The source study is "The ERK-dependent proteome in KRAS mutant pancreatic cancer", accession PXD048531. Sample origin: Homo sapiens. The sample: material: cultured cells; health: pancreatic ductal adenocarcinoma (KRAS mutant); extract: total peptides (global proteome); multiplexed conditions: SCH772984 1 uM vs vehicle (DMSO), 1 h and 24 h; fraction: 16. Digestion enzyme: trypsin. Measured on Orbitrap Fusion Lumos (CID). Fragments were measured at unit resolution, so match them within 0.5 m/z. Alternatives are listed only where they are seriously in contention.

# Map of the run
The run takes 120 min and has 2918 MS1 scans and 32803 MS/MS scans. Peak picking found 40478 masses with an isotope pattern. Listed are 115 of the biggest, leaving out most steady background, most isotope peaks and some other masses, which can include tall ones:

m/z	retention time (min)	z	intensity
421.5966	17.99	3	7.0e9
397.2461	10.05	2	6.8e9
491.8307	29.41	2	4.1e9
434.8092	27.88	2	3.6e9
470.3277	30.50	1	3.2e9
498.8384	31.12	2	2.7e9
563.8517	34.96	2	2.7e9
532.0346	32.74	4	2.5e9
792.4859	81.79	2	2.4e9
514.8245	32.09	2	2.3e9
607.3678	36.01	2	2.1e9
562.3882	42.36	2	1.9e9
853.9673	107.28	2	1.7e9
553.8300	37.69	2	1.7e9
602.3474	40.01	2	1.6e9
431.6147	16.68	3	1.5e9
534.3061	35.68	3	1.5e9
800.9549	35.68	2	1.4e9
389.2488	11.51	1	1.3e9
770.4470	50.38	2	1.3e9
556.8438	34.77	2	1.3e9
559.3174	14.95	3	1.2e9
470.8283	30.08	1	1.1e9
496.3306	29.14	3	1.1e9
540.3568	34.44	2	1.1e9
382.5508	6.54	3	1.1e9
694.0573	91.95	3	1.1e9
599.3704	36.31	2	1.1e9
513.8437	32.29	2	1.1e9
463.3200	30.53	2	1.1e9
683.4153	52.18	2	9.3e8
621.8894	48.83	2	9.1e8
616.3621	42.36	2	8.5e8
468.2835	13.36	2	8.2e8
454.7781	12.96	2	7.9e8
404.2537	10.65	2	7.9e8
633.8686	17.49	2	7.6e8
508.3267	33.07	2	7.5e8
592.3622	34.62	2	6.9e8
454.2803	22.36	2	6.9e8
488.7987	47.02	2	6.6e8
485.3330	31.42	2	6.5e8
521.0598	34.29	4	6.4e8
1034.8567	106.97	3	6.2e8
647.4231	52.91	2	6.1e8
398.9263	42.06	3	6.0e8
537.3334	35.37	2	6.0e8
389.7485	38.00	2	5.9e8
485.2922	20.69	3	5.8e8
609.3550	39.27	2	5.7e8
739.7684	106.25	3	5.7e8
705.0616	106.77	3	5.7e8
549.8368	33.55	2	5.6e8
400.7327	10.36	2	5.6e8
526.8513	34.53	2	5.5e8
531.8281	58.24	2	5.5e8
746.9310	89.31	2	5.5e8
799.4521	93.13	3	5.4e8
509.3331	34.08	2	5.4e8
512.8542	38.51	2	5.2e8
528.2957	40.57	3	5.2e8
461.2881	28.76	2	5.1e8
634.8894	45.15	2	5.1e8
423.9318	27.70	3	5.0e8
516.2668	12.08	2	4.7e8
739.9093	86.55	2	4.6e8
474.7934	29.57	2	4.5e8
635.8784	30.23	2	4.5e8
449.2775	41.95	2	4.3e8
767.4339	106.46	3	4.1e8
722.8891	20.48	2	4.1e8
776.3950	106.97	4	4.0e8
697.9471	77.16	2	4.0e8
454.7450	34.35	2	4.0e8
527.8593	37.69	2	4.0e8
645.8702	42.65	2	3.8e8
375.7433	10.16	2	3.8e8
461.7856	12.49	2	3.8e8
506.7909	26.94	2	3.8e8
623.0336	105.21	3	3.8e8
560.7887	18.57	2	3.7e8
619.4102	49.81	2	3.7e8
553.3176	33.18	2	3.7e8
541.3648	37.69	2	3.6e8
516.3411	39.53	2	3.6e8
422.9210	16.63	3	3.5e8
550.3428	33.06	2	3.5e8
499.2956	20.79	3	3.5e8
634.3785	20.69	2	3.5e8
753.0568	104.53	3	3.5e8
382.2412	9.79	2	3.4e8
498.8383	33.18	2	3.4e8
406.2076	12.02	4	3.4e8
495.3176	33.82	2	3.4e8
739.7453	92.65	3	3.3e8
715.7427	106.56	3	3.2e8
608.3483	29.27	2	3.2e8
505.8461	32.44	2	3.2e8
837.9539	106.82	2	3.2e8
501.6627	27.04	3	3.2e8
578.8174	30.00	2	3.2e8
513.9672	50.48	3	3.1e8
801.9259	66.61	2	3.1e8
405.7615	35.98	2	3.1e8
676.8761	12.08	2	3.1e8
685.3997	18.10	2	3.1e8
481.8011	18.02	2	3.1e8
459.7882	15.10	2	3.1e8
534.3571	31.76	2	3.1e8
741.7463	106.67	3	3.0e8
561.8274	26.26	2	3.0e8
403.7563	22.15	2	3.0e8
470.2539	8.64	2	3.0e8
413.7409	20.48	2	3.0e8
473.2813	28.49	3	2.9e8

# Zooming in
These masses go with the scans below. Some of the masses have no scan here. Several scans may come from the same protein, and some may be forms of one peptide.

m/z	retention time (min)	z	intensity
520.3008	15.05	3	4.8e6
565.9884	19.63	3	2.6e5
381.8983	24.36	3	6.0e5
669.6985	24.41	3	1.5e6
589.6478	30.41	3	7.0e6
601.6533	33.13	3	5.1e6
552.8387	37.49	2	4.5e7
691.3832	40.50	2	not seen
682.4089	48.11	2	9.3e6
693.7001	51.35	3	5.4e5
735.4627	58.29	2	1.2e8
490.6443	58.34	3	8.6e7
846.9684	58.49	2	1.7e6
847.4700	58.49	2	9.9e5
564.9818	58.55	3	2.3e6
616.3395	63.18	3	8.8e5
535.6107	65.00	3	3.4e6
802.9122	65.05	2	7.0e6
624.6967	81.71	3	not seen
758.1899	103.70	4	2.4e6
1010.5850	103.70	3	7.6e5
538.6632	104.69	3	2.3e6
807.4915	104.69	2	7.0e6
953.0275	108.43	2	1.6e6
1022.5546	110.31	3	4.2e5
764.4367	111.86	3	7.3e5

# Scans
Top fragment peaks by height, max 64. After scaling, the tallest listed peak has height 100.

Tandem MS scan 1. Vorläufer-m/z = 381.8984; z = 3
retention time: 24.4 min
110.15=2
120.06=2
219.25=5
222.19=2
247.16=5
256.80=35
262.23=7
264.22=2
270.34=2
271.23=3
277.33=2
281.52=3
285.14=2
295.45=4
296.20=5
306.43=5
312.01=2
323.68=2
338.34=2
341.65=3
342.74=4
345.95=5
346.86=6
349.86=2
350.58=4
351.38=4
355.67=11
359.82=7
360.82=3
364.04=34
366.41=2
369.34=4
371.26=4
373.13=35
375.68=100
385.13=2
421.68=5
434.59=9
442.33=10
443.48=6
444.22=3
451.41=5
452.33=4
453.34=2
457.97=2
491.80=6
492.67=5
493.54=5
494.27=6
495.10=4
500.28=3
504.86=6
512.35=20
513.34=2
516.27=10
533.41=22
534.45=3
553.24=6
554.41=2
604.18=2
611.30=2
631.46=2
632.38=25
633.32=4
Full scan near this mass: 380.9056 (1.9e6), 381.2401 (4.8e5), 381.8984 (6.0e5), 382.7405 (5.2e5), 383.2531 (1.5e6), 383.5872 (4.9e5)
Fragment assignments: 262.23 is y(2); 512.35 is y(4); 256.80 is y(4)^2; 355.67 is y(6)^2; 434.59 is b(1); 533.41 is b(2); 632.38 is b(3); 110.15 is imm H; 513.34 is y(4)+i; 534.45 is b(2)+i; 633.32 is b(3)+i
Proposed peptide: [+304.2071]-EVVHLSR
Confidence: 95%
Other contenders: none
Source protein: Threonine synthase-like 2 (THNSL2, Q86YJ6)

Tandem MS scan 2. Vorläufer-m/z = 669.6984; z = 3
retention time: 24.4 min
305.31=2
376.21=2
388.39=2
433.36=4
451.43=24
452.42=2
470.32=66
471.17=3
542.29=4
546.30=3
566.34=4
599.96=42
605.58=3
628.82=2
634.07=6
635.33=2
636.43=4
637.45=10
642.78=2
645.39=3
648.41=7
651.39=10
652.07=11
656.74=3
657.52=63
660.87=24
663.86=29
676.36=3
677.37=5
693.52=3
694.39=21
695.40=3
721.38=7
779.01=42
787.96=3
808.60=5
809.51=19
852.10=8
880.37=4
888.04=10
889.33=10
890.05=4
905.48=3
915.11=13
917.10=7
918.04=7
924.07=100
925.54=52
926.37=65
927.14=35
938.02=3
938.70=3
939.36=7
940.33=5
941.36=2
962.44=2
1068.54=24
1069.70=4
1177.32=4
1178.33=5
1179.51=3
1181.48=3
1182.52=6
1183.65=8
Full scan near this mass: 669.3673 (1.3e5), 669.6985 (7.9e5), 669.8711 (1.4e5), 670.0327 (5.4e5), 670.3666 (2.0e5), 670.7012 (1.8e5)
Fragment assignments: 451.43 is y(1); 566.34 is y(2); 694.39 is y(3); 809.51 is y(4); 1068.54 is y(7); 1183.65 is y(8); 808.60 is y(9)^2; 470.32 is b(3)^2; 599.96 is b(6)^2; 657.52 is b(7)^2; 721.38 is b(8)^2; 779.01 is b(9)^2; 433.36 is y(1)-H2O; 663.86 is prec-H2O^3; 452.42 is y(1)+i; 695.40 is y(3)+i; 1069.70 is y(7)+i
Proposed peptide: [+304.2071]-SK[+304.2071]N[+0.9840]GSDDQDK[+304.2071]
Confidence: 99%
Other contenders: none
Source protein: Kinectin (KTN1, Q86UP2)

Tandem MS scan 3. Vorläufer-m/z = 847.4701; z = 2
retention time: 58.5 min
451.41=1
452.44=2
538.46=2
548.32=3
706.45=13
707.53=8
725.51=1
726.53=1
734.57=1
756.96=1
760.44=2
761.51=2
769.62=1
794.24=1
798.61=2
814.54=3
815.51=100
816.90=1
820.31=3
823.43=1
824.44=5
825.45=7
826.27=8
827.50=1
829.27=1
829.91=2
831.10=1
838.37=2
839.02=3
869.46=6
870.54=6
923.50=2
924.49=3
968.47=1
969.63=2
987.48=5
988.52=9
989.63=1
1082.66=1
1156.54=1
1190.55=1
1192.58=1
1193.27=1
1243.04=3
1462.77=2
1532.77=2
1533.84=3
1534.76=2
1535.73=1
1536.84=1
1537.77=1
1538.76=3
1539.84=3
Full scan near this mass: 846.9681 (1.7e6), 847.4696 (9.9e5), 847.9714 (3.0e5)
Fragment assignments: 538.46 is y(2); 706.45 is y(4); 869.46 is y(5); 824.44 is b(4); 987.48 is b(5); 707.53 is y(4)+i
Proposed peptide: [+304.2071]-M[+15.9949]C[+57.0215]LVYPASK[+304.2071] at M+1
Confidence: 99%
Other contenders: none
Source protein: Cytoskeleton-associated protein 5 (CKAP5, Q14008)

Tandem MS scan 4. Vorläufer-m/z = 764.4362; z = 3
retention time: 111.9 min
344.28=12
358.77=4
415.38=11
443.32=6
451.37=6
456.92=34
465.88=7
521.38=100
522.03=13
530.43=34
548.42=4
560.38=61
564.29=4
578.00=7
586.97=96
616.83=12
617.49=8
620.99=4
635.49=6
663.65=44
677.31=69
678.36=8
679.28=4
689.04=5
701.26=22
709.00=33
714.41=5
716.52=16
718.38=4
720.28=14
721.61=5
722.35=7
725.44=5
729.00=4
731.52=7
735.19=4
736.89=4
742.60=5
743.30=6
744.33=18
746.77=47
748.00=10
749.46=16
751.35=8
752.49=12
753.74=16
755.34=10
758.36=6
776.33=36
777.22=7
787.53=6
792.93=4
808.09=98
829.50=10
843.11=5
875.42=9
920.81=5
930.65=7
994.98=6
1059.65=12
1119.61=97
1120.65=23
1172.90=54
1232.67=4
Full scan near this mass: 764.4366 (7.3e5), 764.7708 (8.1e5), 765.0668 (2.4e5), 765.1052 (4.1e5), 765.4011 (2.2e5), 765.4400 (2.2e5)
Fragment assignments: 677.31 is y(5); 776.33 is y(6); 875.42 is y(7); 1119.61 is y(9); 560.38 is y(9)^2; 1232.67 is y(10); 616.83 is y(10)^2; 617.49 is b(3); 716.52 is b(4); 415.38 is b(5)^2; 930.65 is b(6); 1059.65 is b(7); 530.43 is b(7)^2; 586.97 is b(8)^2; 635.49 is b(9)^2; 709.00 is b(10)^2; 808.09 is b(12)^2; 578.00 is b(8)-H2O^2; 749.46 is b(11)-H2O^2; 678.36 is y(5)+i; 777.22 is y(6)+i; 1120.65 is y(9)+i
Proposed peptide: [+304.2071]-QLAVLTELPFVVPFEER
Confidence: 99%
Other contenders: none
Source protein: Ubiquitin-protein ligase E3C (UBE3C, Q15386)

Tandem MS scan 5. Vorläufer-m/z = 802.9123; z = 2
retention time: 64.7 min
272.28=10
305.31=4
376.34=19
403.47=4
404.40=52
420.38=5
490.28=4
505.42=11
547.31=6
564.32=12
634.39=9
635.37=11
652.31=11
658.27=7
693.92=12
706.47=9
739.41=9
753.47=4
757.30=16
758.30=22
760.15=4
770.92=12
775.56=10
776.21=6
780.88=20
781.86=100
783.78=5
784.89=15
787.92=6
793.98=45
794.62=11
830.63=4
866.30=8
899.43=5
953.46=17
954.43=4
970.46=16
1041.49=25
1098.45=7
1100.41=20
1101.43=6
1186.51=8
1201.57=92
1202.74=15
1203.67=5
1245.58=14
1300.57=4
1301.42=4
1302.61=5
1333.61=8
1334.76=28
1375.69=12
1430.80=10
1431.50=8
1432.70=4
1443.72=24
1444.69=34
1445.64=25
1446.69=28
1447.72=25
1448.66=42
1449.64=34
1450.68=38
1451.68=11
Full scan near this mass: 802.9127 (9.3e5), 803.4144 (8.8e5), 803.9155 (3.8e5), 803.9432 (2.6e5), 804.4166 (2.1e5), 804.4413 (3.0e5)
Fragment assignments: 564.32 is y(5); 635.37 is y(6); 706.47 is y(7); 866.30 is y(8); 953.46 is y(9); 1100.41 is y(10); 1201.57 is y(11); 404.40 is b(1); 505.42 is b(2); 652.31 is b(3); 739.41 is b(4); 899.43 is b(5); 970.46 is b(6); 1041.49 is b(7); 1098.45 is b(8); 1245.58 is b(9); 1302.61 is b(10); 1430.80 is b(11); 490.28 is y(4)-NH3; 547.31 is y(5)-NH3; 634.39 is b(3)-H2O; 376.34 is a(1); 793.98 is prec-H2O^2; 954.43 is y(9)+i; 1101.43 is y(10)+i; 1202.74 is y(11)+i
Proposed peptide: [+304.2071]-VTFSC[+57.0215]AAGFGQR
Confidence: 99%
Other contenders: none
Source protein: Dynactin subunit 1 (DCTN1, Q14203)

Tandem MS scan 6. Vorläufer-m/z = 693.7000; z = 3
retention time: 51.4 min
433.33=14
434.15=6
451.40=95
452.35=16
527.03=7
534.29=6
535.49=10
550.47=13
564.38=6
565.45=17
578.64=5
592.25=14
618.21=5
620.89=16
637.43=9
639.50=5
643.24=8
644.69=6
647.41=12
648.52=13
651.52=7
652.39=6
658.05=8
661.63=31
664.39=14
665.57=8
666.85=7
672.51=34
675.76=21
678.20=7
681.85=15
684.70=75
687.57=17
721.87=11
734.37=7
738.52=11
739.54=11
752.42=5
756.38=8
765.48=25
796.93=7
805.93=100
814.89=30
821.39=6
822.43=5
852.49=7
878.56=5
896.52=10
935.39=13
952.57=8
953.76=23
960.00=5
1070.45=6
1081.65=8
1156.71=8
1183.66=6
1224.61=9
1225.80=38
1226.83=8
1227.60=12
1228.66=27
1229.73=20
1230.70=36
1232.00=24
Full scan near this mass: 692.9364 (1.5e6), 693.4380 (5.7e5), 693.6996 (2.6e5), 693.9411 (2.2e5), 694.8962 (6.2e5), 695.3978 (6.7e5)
Fragment assignments: 451.40 is y(1); 550.47 is y(2); 637.43 is y(3); 752.42 is y(4); 896.52 is y(6); 1070.45 is b(8); 1183.66 is b(9); 592.25 is b(9)^2; 620.89 is b(10)^2; 664.39 is b(11)^2; 721.87 is b(12)^2; 765.48 is b(13)^2; 814.89 is b(14)^2; 433.33 is y(1)-H2O; 821.39 is y(5)-H2O; 878.56 is y(6)-H2O; 756.38 is b(13)-H2O^2; 805.93 is b(14)-H2O^2 or y(14)^2; 434.15 is y(1)-H2O+i; 452.35 is y(1)+i
Proposed peptide: [+304.2071]-YSGAQDSGIGSDSVK[+304.2071]
Confidence: 99%
Other contenders: none
Source protein: Intermembrane lipid transfer protein VPS13B (VPS13B, Q7Z7G8)

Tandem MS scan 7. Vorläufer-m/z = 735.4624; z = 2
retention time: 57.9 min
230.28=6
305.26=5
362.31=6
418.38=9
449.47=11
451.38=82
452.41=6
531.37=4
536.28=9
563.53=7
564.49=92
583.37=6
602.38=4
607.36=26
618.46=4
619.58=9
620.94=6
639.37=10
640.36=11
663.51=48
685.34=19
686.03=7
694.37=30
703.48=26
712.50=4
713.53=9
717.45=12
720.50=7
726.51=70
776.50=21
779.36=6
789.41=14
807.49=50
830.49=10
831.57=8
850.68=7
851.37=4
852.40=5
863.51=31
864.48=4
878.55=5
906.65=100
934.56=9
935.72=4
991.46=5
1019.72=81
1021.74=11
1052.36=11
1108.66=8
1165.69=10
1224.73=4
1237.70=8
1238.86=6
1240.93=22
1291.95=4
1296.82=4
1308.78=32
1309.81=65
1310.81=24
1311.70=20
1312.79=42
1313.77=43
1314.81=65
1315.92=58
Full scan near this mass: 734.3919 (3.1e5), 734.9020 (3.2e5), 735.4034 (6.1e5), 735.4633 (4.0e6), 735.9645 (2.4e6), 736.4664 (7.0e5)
Fragment assignments: 451.38 is y(1); 564.49 is y(2); 663.51 is y(3); 776.50 is y(4); 863.51 is y(5); 934.56 is y(6); 1021.74 is y(7); 1108.66 is y(8); 362.31 is b(1); 449.47 is b(2); 536.28 is b(3); 607.36 is b(4); 694.37 is b(5); 807.49 is b(6); 906.65 is b(7); 1019.72 is b(8); 789.41 is b(6)-H2O; 878.55 is a(7); 726.51 is prec-H2O^2; 452.41 is y(1)+i; 864.48 is y(5)+i; 935.72 is y(6)+i
Proposed peptide: [+304.2071]-GSSASLVLK[+304.2071]
Confidence: 99%
Other contenders: none
Source protein: Solute carrier family 25 member 3 (SLC25A3, Q00325)

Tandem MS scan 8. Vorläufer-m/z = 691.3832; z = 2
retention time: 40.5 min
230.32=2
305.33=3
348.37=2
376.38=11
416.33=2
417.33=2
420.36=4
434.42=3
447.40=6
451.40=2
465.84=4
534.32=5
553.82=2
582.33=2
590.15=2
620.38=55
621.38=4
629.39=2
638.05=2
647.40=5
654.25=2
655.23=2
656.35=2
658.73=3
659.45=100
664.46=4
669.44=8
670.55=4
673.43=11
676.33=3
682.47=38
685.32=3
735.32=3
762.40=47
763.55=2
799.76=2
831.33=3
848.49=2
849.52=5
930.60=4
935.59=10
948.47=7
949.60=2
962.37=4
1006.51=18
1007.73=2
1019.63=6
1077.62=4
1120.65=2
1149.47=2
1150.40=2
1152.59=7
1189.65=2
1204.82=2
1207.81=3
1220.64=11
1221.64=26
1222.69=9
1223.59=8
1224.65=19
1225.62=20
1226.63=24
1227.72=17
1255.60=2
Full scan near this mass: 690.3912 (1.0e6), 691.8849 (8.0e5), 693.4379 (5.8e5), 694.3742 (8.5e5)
Fragment assignments: 434.42 is y(4); 620.38 is y(6); 735.32 is y(7); 848.49 is y(8); 935.59 is y(9); 1006.51 is y(10); 376.38 is b(1); 447.40 is b(2); 534.32 is b(3); 647.40 is b(4); 762.40 is b(5); 849.52 is b(6); 948.47 is b(7); 1019.63 is b(8); 1120.65 is b(9); 1207.81 is b(10); 417.33 is y(4)-NH3; 629.39 is b(4)-H2O; 930.60 is b(7)-H2O; 1189.65 is b(10)-H2O; 348.37 is a(1); 682.47 is prec-H2O^2; 621.38 is y(6)+i; 763.55 is b(5)+i; 949.60 is b(7)+i
Proposed peptide: [+304.2071]-AASLDSVATSR
Confidence: 99%
Other contenders: none
Source protein: Angiomotin-like protein 2 (AMOTL2, Q9Y2J4)

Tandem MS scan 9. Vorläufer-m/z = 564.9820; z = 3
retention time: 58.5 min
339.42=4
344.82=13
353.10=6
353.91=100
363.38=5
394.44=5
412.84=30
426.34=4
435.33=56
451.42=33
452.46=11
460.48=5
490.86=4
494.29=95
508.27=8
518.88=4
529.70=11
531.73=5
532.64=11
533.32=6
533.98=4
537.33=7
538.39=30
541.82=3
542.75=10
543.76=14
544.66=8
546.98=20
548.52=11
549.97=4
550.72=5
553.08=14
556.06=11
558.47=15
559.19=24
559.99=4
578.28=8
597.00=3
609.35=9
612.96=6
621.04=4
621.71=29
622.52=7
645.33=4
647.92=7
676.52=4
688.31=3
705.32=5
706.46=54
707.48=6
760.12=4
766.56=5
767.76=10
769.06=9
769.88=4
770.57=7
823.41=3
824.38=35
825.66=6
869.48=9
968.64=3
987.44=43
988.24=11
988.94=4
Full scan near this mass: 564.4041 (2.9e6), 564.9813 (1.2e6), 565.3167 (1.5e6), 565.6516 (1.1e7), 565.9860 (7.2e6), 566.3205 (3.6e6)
Fragment assignments: 451.42 is y(1); 538.39 is y(2); 609.35 is y(3); 706.46 is y(4); 353.91 is y(4)^2; 869.48 is y(5); 435.33 is y(5)^2; 968.64 is y(6); 824.38 is b(4); 412.84 is b(4)^2; 987.44 is b(5); 494.29 is b(5)^2; 542.75 is b(6)^2; 344.82 is y(4)-H2O^2; 621.71 is y(8)^2 or b(8)^2; 559.19 is prec-H2O^3; 452.46 is y(1)+i; 707.48 is y(4)+i; 988.24 is b(5)+i
Proposed peptide: [+304.2071]-M[+15.9949]C[+57.0215]LVYPASK[+304.2071]
Confidence: 99%
Other contenders: none
Source protein: Cytoskeleton-associated protein 5 (CKAP5, Q14008)

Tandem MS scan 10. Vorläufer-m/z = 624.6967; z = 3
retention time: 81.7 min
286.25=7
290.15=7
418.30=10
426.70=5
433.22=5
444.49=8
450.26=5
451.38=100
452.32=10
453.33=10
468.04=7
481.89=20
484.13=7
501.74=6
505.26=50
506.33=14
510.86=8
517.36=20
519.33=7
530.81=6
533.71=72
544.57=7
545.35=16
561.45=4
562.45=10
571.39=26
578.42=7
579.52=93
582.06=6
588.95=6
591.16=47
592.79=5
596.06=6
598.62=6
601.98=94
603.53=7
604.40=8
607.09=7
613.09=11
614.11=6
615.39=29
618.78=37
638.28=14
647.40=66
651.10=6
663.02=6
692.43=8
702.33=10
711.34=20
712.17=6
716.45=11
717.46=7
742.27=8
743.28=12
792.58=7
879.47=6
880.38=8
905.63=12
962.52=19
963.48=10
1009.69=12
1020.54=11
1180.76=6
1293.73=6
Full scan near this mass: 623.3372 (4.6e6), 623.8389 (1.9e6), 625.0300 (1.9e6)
Fragment assignments: 451.38 is y(1); 579.52 is y(2); 692.43 is y(3); 418.30 is b(1); 517.36 is b(2); 604.40 is b(3); 792.58 is b(5); 905.63 is b(6); 453.33 is b(6)^2; 1020.54 is b(7); 510.86 is b(7)^2; 1180.76 is b(8); 591.16 is b(8)^2; 1293.73 is b(9); 647.40 is b(9)^2; 711.34 is b(10)^2; 561.45 is y(2)-H2O; 562.45 is y(2)-NH3; 444.49 is b(6)-H2O^2; 638.28 is b(9)-H2O^2; 702.33 is b(10)-H2O^2; 618.78 is prec-H2O^3; 452.32 is y(1)+i
Proposed peptide: [+304.2071]-IVSTSLDC[+57.0215]LQK[+304.2071]
Confidence: 99%
Other contenders: none
Source protein: Brefeldin A-inhibited guanine nucleotide-exchange protein 1 (ARFGEF1, Q9Y6D6)

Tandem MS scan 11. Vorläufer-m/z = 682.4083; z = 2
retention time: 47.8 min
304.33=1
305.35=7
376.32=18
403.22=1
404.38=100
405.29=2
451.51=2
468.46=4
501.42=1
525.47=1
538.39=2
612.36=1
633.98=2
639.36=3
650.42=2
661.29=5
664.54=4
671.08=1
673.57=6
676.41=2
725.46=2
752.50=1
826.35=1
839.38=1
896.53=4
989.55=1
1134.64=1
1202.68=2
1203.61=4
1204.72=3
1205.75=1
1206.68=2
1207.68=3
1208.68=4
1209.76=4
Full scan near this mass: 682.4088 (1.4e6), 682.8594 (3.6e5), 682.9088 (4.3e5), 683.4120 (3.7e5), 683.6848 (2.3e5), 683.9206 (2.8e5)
Fragment assignments: 538.39 is y(2); 639.36 is y(3); 376.32 is y(4)^2; 896.53 is y(6); 468.46 is b(1); 612.36 is b(3); 725.46 is b(4); 673.57 is prec-H2O^2
Proposed peptide: [+304.2071]-YGSLTSK[+304.2071]
Confidence: 99%
Other contenders: none
Source protein: Myopalladin (MYPN, Q86TC9)

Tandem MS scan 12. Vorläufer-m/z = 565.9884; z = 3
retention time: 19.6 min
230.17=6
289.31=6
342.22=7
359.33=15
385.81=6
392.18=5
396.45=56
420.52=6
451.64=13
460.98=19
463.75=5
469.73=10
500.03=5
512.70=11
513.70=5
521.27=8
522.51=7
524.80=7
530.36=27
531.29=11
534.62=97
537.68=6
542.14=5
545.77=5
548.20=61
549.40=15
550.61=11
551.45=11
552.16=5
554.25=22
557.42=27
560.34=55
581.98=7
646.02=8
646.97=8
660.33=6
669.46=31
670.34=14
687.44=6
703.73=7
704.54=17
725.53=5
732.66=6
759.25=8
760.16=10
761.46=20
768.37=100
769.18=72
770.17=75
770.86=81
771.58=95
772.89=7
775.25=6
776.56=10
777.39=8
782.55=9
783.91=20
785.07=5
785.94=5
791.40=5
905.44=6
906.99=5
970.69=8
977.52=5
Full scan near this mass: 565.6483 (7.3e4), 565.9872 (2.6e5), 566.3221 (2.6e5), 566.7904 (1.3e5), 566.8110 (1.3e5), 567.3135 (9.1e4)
Fragment assignments: 359.33 is y(3); 791.40 is y(4); 396.45 is y(4)^2; 460.98 is y(5)^2; 646.02 is y(9)^2; 776.56 is b(5); 905.44 is b(6); 669.46 is b(7)^2; 761.46 is b(9)^2; 342.22 is y(3)-NH3
Proposed peptide: [+304.2071]-TGPSEEK[+304.2071]PSR
Confidence: 99%
Other contenders: none
Source protein: RNA-binding protein 6 (RBM6, P78332)

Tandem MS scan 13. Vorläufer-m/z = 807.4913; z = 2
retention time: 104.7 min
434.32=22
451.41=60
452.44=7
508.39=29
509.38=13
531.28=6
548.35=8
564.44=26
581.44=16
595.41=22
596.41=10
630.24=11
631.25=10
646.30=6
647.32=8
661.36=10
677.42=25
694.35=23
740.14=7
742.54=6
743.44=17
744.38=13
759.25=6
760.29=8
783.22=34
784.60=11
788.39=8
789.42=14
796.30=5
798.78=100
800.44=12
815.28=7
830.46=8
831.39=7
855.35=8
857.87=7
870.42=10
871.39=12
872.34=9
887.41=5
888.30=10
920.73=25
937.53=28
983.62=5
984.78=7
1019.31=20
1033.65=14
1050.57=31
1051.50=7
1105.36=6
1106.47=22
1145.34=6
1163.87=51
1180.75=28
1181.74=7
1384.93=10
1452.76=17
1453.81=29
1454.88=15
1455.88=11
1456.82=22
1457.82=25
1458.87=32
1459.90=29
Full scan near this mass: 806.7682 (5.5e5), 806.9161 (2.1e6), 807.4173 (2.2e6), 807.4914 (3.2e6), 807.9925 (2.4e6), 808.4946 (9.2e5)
Fragment assignments: 451.41 is y(1); 564.44 is y(2); 677.42 is y(3); 920.73 is y(5); 1033.65 is y(6); 1180.75 is y(7); 434.32 is b(1); 581.44 is b(2); 694.35 is b(3); 937.53 is b(5); 1050.57 is b(6); 1163.87 is b(7); 798.78 is prec-H2O^2; 452.44 is y(1)+i; 1051.50 is b(6)+i; 1181.74 is y(7)+i
Proposed peptide: [+304.2071]-EFLNELLK[+304.2071]
Confidence: 98%
Other contenders: none
Source protein: Ubiquitin-protein ligase E3C (UBE3C, Q15386)

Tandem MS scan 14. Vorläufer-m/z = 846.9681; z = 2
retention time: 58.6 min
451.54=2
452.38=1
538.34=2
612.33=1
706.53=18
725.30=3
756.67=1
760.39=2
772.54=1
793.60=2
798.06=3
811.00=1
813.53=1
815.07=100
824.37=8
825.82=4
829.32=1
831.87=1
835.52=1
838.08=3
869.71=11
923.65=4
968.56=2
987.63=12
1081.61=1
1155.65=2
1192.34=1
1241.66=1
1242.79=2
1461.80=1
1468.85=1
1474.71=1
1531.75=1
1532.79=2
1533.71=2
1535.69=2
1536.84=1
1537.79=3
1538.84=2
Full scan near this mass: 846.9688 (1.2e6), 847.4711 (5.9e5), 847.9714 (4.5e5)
Same neutral mass as scan 9, at another charge and at about the same time. Recurring here: scan 9's b(4), b(5), y(4), y(5) and y(6).
Fragment assignments: 706.53 is y(4); 869.71 is y(5); 968.56 is y(6); 725.30 is b(3); 824.37 is b(4); 987.63 is b(5); 1155.65 is b(7); 838.08 is prec-H2O^2
Proposed peptide: [+304.2071]-M[+15.9949]C[+57.0215]LVYPASK[+304.2071]
Confidence: 99%
Other contenders: none
Source protein: Cytoskeleton-associated protein 5 (CKAP5, Q14008)

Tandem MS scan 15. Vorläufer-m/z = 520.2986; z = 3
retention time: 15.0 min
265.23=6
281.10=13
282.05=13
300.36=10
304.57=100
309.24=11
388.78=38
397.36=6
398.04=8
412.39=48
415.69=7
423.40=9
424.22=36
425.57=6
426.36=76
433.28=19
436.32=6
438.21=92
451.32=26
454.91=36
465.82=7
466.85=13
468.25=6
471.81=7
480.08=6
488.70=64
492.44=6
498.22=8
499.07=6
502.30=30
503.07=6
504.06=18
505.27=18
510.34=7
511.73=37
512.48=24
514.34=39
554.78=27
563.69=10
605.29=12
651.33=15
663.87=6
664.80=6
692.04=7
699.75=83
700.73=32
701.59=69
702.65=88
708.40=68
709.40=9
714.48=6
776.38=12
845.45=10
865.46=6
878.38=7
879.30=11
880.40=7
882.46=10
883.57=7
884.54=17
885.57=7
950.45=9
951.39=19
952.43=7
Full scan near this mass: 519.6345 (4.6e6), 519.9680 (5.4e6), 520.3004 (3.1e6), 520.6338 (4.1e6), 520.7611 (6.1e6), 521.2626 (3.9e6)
Fragment assignments: 451.32 is y(1); 651.33 is y(3); 708.40 is y(4); 845.45 is y(5); 423.40 is y(5)^2; 471.81 is y(6)^2; 563.69 is y(8)^2; 433.28 is b(1); 714.48 is b(4); 426.36 is b(5)^2; 454.91 is b(6)^2; 502.30 is b(2)-H2O; 510.34 is b(7)-H2O^2; 492.44 is a(2); 554.78 is b(8)^2 or y(8)-H2O^2; 514.34 is prec-H2O^3; 709.40 is y(4)+i
Proposed peptide: [+304.2071]-QSPPHGEAK[+304.2071]
Confidence: 99%
Other contenders: none
Source protein: Brefeldin A-inhibited guanine nucleotide-exchange protein 1 (ARFGEF1, Q9Y6D6)

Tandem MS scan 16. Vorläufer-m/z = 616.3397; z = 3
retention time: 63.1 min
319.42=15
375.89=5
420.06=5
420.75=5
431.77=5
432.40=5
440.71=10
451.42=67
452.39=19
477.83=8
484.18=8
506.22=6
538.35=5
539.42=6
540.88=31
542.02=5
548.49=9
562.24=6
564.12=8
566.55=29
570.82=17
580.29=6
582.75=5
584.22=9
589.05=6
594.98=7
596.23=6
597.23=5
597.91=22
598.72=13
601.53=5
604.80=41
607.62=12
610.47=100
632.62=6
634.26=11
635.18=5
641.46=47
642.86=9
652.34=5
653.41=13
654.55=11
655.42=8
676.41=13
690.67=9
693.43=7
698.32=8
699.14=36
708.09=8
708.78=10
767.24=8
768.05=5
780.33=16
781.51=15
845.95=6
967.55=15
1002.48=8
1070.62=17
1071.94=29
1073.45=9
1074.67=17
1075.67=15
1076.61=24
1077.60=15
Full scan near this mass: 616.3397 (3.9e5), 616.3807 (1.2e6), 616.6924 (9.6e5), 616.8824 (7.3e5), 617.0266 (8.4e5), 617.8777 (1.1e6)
Fragment assignments: 451.42 is y(1); 653.41 is y(3); 440.71 is y(5)^2; 642.86 is y(8)^2; 676.41 is b(3); 967.55 is b(5); 484.18 is b(5)^2; 540.88 is b(6)^2; 597.91 is b(7)^2; 641.46 is b(8)^2; 699.14 is b(9)^2; 431.77 is y(5)-H2O^2; 610.47 is prec-H2O^3; 452.39 is y(1)+i
Proposed peptide: [+304.2071]-EEIYQLNSDK[+304.2071]
Confidence: 99%
Other contenders: none
Source protein: Alpha-methylacyl-CoA racemase (AMACR, Q9UHK6)

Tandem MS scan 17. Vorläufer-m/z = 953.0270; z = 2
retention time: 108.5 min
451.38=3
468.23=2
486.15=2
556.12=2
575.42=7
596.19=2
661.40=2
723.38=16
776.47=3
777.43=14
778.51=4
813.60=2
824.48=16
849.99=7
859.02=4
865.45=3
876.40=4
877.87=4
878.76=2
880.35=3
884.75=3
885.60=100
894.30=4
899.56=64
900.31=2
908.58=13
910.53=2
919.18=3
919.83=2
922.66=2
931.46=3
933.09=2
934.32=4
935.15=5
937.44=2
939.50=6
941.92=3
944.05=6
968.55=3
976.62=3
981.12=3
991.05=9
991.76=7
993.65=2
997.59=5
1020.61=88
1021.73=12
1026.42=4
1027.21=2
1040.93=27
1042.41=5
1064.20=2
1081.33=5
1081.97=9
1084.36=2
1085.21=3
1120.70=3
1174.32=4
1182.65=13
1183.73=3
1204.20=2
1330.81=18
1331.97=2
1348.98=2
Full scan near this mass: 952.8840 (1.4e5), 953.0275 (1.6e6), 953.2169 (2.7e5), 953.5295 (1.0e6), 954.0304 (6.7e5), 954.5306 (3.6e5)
Fragment assignments: 575.42 is y(6); 885.60 is y(10); 1182.65 is y(13); 723.38 is b(4); 824.48 is b(5); 1020.61 is b(7); 1330.81 is b(11); 1021.73 is b(7)+i; 1183.73 is y(13)+i; 1331.97 is b(11)+i
Proposed peptide: [+304.2071]-ASFITPVPGGVGPMTVA
Confidence: 75%
Other contenders: none
Source protein: C-1-tetrahydrofolate synthase, cytoplasmic (MTHFD1, P11586), if the peptide is right

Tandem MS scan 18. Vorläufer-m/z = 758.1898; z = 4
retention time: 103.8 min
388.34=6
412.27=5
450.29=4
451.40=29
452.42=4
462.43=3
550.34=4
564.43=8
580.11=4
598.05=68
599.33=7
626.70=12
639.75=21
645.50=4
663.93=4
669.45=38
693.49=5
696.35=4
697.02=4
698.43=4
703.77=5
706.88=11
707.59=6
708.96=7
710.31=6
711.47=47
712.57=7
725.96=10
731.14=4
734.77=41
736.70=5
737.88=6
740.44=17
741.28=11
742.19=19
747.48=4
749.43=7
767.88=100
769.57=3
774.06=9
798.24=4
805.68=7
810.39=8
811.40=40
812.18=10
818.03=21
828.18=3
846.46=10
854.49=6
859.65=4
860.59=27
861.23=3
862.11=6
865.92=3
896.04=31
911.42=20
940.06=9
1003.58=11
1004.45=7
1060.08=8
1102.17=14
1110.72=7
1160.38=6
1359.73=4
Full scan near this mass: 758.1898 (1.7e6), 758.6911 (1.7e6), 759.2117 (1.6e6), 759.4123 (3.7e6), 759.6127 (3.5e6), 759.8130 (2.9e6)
Fragment assignments: 451.40 is y(1); 598.05 is y(2); 711.47 is y(3); 810.39 is y(4); 911.42 is y(5); 698.43 is y(11)^2; 462.43 is b(3)^2; 639.75 is b(7)^2; 818.03 is b(10)^2; 846.46 is b(11)^2; 896.04 is b(12)^2; 1060.08 is b(16)^2; 1110.72 is b(17)^2; 1160.38 is b(18)^2; 1003.58 is b(15)^2 or b(4)-NH3; 452.42 is y(1)+i; 712.57 is y(3)+i
Proposed peptide: [+304.2071]-K[+304.2071]GEPVSAEDLGVSGALTVLM[+15.9949]K[+304.2071]
Confidence: 99%
Other contenders: none
Source protein: C-1-tetrahydrofolate synthase, cytoplasmic (MTHFD1, P11586)

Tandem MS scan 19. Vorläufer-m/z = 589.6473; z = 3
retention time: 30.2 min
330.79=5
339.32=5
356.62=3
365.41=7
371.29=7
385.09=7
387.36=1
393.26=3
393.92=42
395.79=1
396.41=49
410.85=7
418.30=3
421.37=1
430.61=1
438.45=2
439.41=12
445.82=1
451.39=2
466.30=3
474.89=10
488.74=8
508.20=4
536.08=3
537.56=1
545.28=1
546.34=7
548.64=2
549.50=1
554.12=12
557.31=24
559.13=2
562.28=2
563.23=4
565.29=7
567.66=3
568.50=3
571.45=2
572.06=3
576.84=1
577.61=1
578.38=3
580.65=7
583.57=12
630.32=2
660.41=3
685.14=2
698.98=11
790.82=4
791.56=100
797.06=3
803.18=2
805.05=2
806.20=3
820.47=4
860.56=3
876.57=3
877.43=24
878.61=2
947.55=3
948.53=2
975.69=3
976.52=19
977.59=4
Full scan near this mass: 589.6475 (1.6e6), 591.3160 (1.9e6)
Fragment assignments: 371.29 is y(3); 508.20 is y(4); 565.29 is y(5); 791.56 is y(7); 396.41 is y(7)^2; 947.55 is y(9); 554.12 is y(10)^2; 418.30 is b(1); 546.34 is b(2); 660.41 is b(3); 820.47 is b(4); 877.43 is b(5); 439.41 is b(5)^2; 976.52 is b(6); 488.74 is b(6)^2; 698.98 is b(10)^2; 797.06 is b(12)^2; 583.57 is prec-H2O^3; 878.61 is b(5)+i; 948.53 is y(9)+i; 977.59 is b(6)+i
Proposed peptide: [+304.2071]-LQNC[+57.0215]GVPEGHPVR
Confidence: 99%
Other contenders: none
Source protein: Myopalladin (MYPN, Q86TC9)

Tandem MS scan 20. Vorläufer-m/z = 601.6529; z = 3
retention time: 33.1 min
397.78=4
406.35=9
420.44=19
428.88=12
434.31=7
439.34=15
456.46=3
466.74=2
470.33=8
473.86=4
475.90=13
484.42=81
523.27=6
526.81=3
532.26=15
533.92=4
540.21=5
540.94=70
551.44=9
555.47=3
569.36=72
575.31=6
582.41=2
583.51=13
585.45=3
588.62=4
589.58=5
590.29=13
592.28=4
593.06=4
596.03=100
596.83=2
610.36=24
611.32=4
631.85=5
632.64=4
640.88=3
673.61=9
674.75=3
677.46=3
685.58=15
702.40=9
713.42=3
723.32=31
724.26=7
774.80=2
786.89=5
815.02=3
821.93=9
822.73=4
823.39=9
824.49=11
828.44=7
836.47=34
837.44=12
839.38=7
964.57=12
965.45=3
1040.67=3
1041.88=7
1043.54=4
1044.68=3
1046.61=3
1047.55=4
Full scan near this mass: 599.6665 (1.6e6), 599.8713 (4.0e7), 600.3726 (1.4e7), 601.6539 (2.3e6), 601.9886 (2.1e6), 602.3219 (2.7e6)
Fragment assignments: 523.27 is y(4); 610.36 is y(5); 723.32 is y(6); 836.47 is y(7); 964.57 is y(8); 551.44 is y(9)^2; 685.58 is y(12)^2; 434.31 is b(1); 702.40 is b(4); 839.38 is b(5); 420.44 is b(5)^2; 484.42 is b(6)^2; 540.94 is b(7)^2; 640.88 is b(9)^2; 815.02 is b(12)^2; 592.28 is y(5)-H2O; 532.26 is b(7)-NH3^2 or b(7)-H2O^2; 596.03 is prec-H2O^3; 611.32 is y(5)+i; 724.26 is y(6)+i; 837.44 is y(7)+i; 965.45 is y(8)+i
Proposed peptide: [+304.2071]-EGPNHQLISYQGR
Confidence: 99%
Other contenders: none
Source protein: Semaphorin-3C (SEMA3C, Q99985)

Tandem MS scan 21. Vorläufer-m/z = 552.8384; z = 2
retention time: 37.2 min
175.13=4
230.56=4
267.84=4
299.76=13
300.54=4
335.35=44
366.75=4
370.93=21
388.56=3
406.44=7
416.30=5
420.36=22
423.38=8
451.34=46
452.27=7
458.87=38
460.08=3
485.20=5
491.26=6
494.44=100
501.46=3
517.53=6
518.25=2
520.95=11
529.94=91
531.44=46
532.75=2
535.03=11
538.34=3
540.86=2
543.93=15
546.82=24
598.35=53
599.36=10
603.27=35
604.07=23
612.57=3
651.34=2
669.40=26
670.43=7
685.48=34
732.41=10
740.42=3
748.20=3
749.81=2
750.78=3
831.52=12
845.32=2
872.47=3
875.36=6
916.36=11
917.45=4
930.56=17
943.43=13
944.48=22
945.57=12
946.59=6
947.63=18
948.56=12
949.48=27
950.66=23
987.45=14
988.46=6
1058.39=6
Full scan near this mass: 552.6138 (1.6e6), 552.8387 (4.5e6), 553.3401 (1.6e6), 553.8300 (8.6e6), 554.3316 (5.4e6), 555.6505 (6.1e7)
Fragment assignments: 175.13 is y(1); 501.46 is y(4); 685.48 is y(6); 420.36 is b(1); 491.26 is b(2); 732.41 is b(4); 831.52 is b(5); 930.56 is b(6); 543.93 is prec-H2O^2
Proposed peptide: [+304.2071]-DAIQVVR
Confidence: 90%
Other contenders: none
Source protein: Signal recognition particle subunit SRP68 (SRP68, Q9UHB9)

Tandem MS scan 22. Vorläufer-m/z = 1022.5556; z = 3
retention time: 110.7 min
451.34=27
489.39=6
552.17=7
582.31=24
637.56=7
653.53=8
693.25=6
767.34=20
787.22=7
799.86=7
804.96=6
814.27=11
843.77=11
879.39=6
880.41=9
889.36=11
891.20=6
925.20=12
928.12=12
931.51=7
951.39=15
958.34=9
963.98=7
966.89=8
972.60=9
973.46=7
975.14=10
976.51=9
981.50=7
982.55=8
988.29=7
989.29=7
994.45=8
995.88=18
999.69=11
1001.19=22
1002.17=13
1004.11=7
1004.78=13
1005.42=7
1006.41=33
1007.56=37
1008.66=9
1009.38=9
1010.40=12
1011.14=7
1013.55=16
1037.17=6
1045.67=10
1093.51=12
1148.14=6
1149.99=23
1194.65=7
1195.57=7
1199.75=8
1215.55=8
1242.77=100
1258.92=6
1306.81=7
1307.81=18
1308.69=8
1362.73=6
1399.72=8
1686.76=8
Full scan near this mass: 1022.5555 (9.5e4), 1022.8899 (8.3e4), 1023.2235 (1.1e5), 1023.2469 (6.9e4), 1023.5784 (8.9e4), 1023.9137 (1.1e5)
Fragment assignments: 451.34 is y(1); 582.31 is y(2); 653.53 is y(3); 767.34 is y(4); 880.41 is y(5); 1045.67 is y(17)^2; 489.39 is b(2); 976.51 is b(7); 1686.76 is b(14); 843.77 is b(14)^2; 972.60 is b(17)^2; 1093.51 is b(19)^2; 1149.99 is b(20)^2; 1242.77 is b(22)^2; 1362.73 is y(10)-NH3; 958.34 is b(7)-H2O; 928.12 is b(16)-H2O^2
Proposed peptide: [+304.2071]-LAPAN[+0.9840]GM[+15.9949]PTGENVISVAELINAMK[+304.2071]
Confidence: 80%
Other contenders: [+304.2071]-LAPANGM[+15.9949]PTGEN[+0.9840]VISVAELINAMK[+304.2071] 5%
The doubt is over which residue is modified.
Source protein: Mitochondrial proton/calcium exchanger protein (LETM1, O95202)

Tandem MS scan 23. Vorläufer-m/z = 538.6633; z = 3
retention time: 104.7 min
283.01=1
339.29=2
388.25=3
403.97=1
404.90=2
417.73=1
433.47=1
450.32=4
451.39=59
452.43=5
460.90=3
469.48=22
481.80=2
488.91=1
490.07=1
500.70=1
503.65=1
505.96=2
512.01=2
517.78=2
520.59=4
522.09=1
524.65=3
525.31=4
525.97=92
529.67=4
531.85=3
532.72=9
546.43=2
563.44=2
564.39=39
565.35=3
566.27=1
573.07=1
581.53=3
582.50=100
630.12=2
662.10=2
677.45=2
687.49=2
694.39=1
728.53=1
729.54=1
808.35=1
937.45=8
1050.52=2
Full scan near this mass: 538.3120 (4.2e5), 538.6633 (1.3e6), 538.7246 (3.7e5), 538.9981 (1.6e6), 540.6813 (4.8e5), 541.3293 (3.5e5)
The same neutral mass as scan 13, at another charge and at about the same time. Recurring here: that scan's b(5), b(6), y(1), y(2) and y(3).
Fragment assignments: 451.39 is y(1); 564.39 is y(2); 677.45 is y(3); 339.29 is y(3)^2; 937.45 is b(5); 469.48 is b(5)^2; 1050.52 is b(6); 525.97 is b(6)^2; 582.50 is b(7)^2; 563.44 is b(2)-H2O; 532.72 is prec-H2O^3; 452.43 is y(1)+i; 565.35 is y(2)+i
Proposed peptide: [+304.2071]-EFLNELLK[+304.2071]
Confidence: 99%
Other contenders: none
Source protein: Ubiquitin-protein ligase E3C (UBE3C, Q15386)

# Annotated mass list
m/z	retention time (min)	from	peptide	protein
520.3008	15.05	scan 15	[+304.2071]-QSPPHGEAK[+304.2071]	ARFGEF1
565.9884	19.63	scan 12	[+304.2071]-TGPSEEK[+304.2071]PSR	RBM6
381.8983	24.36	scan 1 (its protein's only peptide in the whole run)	[+304.2071]-EVVHLSR	THNSL2 (rests on one peptide)
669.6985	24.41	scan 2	[+304.2071]-SK[+304.2071]N[+0.9840]GSDDQDK[+304.2071]	KTN1
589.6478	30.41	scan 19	[+304.2071]-LQNC[+57.0215]GVPEGHPVR	MYPN
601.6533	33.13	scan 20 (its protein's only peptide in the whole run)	[+304.2071]-EGPNHQLISYQGR	SEMA3C (rests on one peptide)
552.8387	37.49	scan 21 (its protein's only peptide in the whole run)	[+304.2071]-DAIQVVR	SRP68 (rests on one peptide)
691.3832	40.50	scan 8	[+304.2071]-AASLDSVATSR	AMOTL2
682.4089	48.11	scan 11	[+304.2071]-YGSLTSK[+304.2071]	MYPN
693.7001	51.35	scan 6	[+304.2071]-YSGAQDSGIGSDSVK[+304.2071]	VPS13B
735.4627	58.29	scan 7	[+304.2071]-GSSASLVLK[+304.2071]	SLC25A3
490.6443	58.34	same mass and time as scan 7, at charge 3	[+304.2071]-GSSASLVLK[+304.2071]	SLC25A3
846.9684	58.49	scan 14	[+304.2071]-M[+15.9949]C[+57.0215]LVYPASK[+304.2071]	CKAP5
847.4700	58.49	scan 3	[+304.2071]-M[+15.9949]C[+57.0215]LVYPASK[+304.2071] at M+1	CKAP5
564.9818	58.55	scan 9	[+304.2071]-M[+15.9949]C[+57.0215]LVYPASK[+304.2071]	CKAP5
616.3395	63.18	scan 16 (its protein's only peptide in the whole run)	[+304.2071]-EEIYQLNSDK[+304.2071]	AMACR (rests on one peptide)
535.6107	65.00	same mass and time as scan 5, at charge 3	[+304.2071]-VTFSC[+57.0215]AAGFGQR	DCTN1
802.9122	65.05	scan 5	[+304.2071]-VTFSC[+57.0215]AAGFGQR	DCTN1
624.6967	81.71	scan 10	[+304.2071]-IVSTSLDC[+57.0215]LQK[+304.2071]	ARFGEF1
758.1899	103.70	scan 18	[+304.2071]-K[+304.2071]GEPVSAEDLGVSGALTVLM[+15.9949]K[+304.2071]	MTHFD1
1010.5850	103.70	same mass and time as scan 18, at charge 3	[+304.2071]-K[+304.2071]GEPVSAEDLGVSGALTVLM[+15.9949]K[+304.2071]	MTHFD1
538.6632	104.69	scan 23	[+304.2071]-EFLNELLK[+304.2071]	UBE3C
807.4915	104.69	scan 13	[+304.2071]-EFLNELLK[+304.2071]	UBE3C
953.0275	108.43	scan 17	[+304.2071]-ASFITPVPGGVGPMTVA (uncertain)	MTHFD1, if the peptide is right
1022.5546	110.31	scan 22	[+304.2071]-LAPAN[+0.9840]GM[+15.9949]PTGENVISVAELINAMK[+304.2071] (site uncertain)	LETM1
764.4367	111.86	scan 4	[+304.2071]-QLAVLTELPFVVPFEER	UBE3C

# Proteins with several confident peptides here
- Scans 4, 13 and 23: 2 peptides of Ubiquitin-protein ligase E3C (UBE3C, Q15386). These scans cover residues 682-698 and 775-782 of its 1083 residues.
- Scans 10 and 15: 2 peptides of Brefeldin A-inhibited guanine nucleotide-exchange protein 1 (ARFGEF1, Q9Y6D6). These scans cover residues 51-59 and 95-105 of its 1849 residues.
- Scans 11 and 19: 2 peptides of Myopalladin (MYPN, Q86TC9). These scans cover residues 1178-1190 and 1284-1290 of its 1320 residues.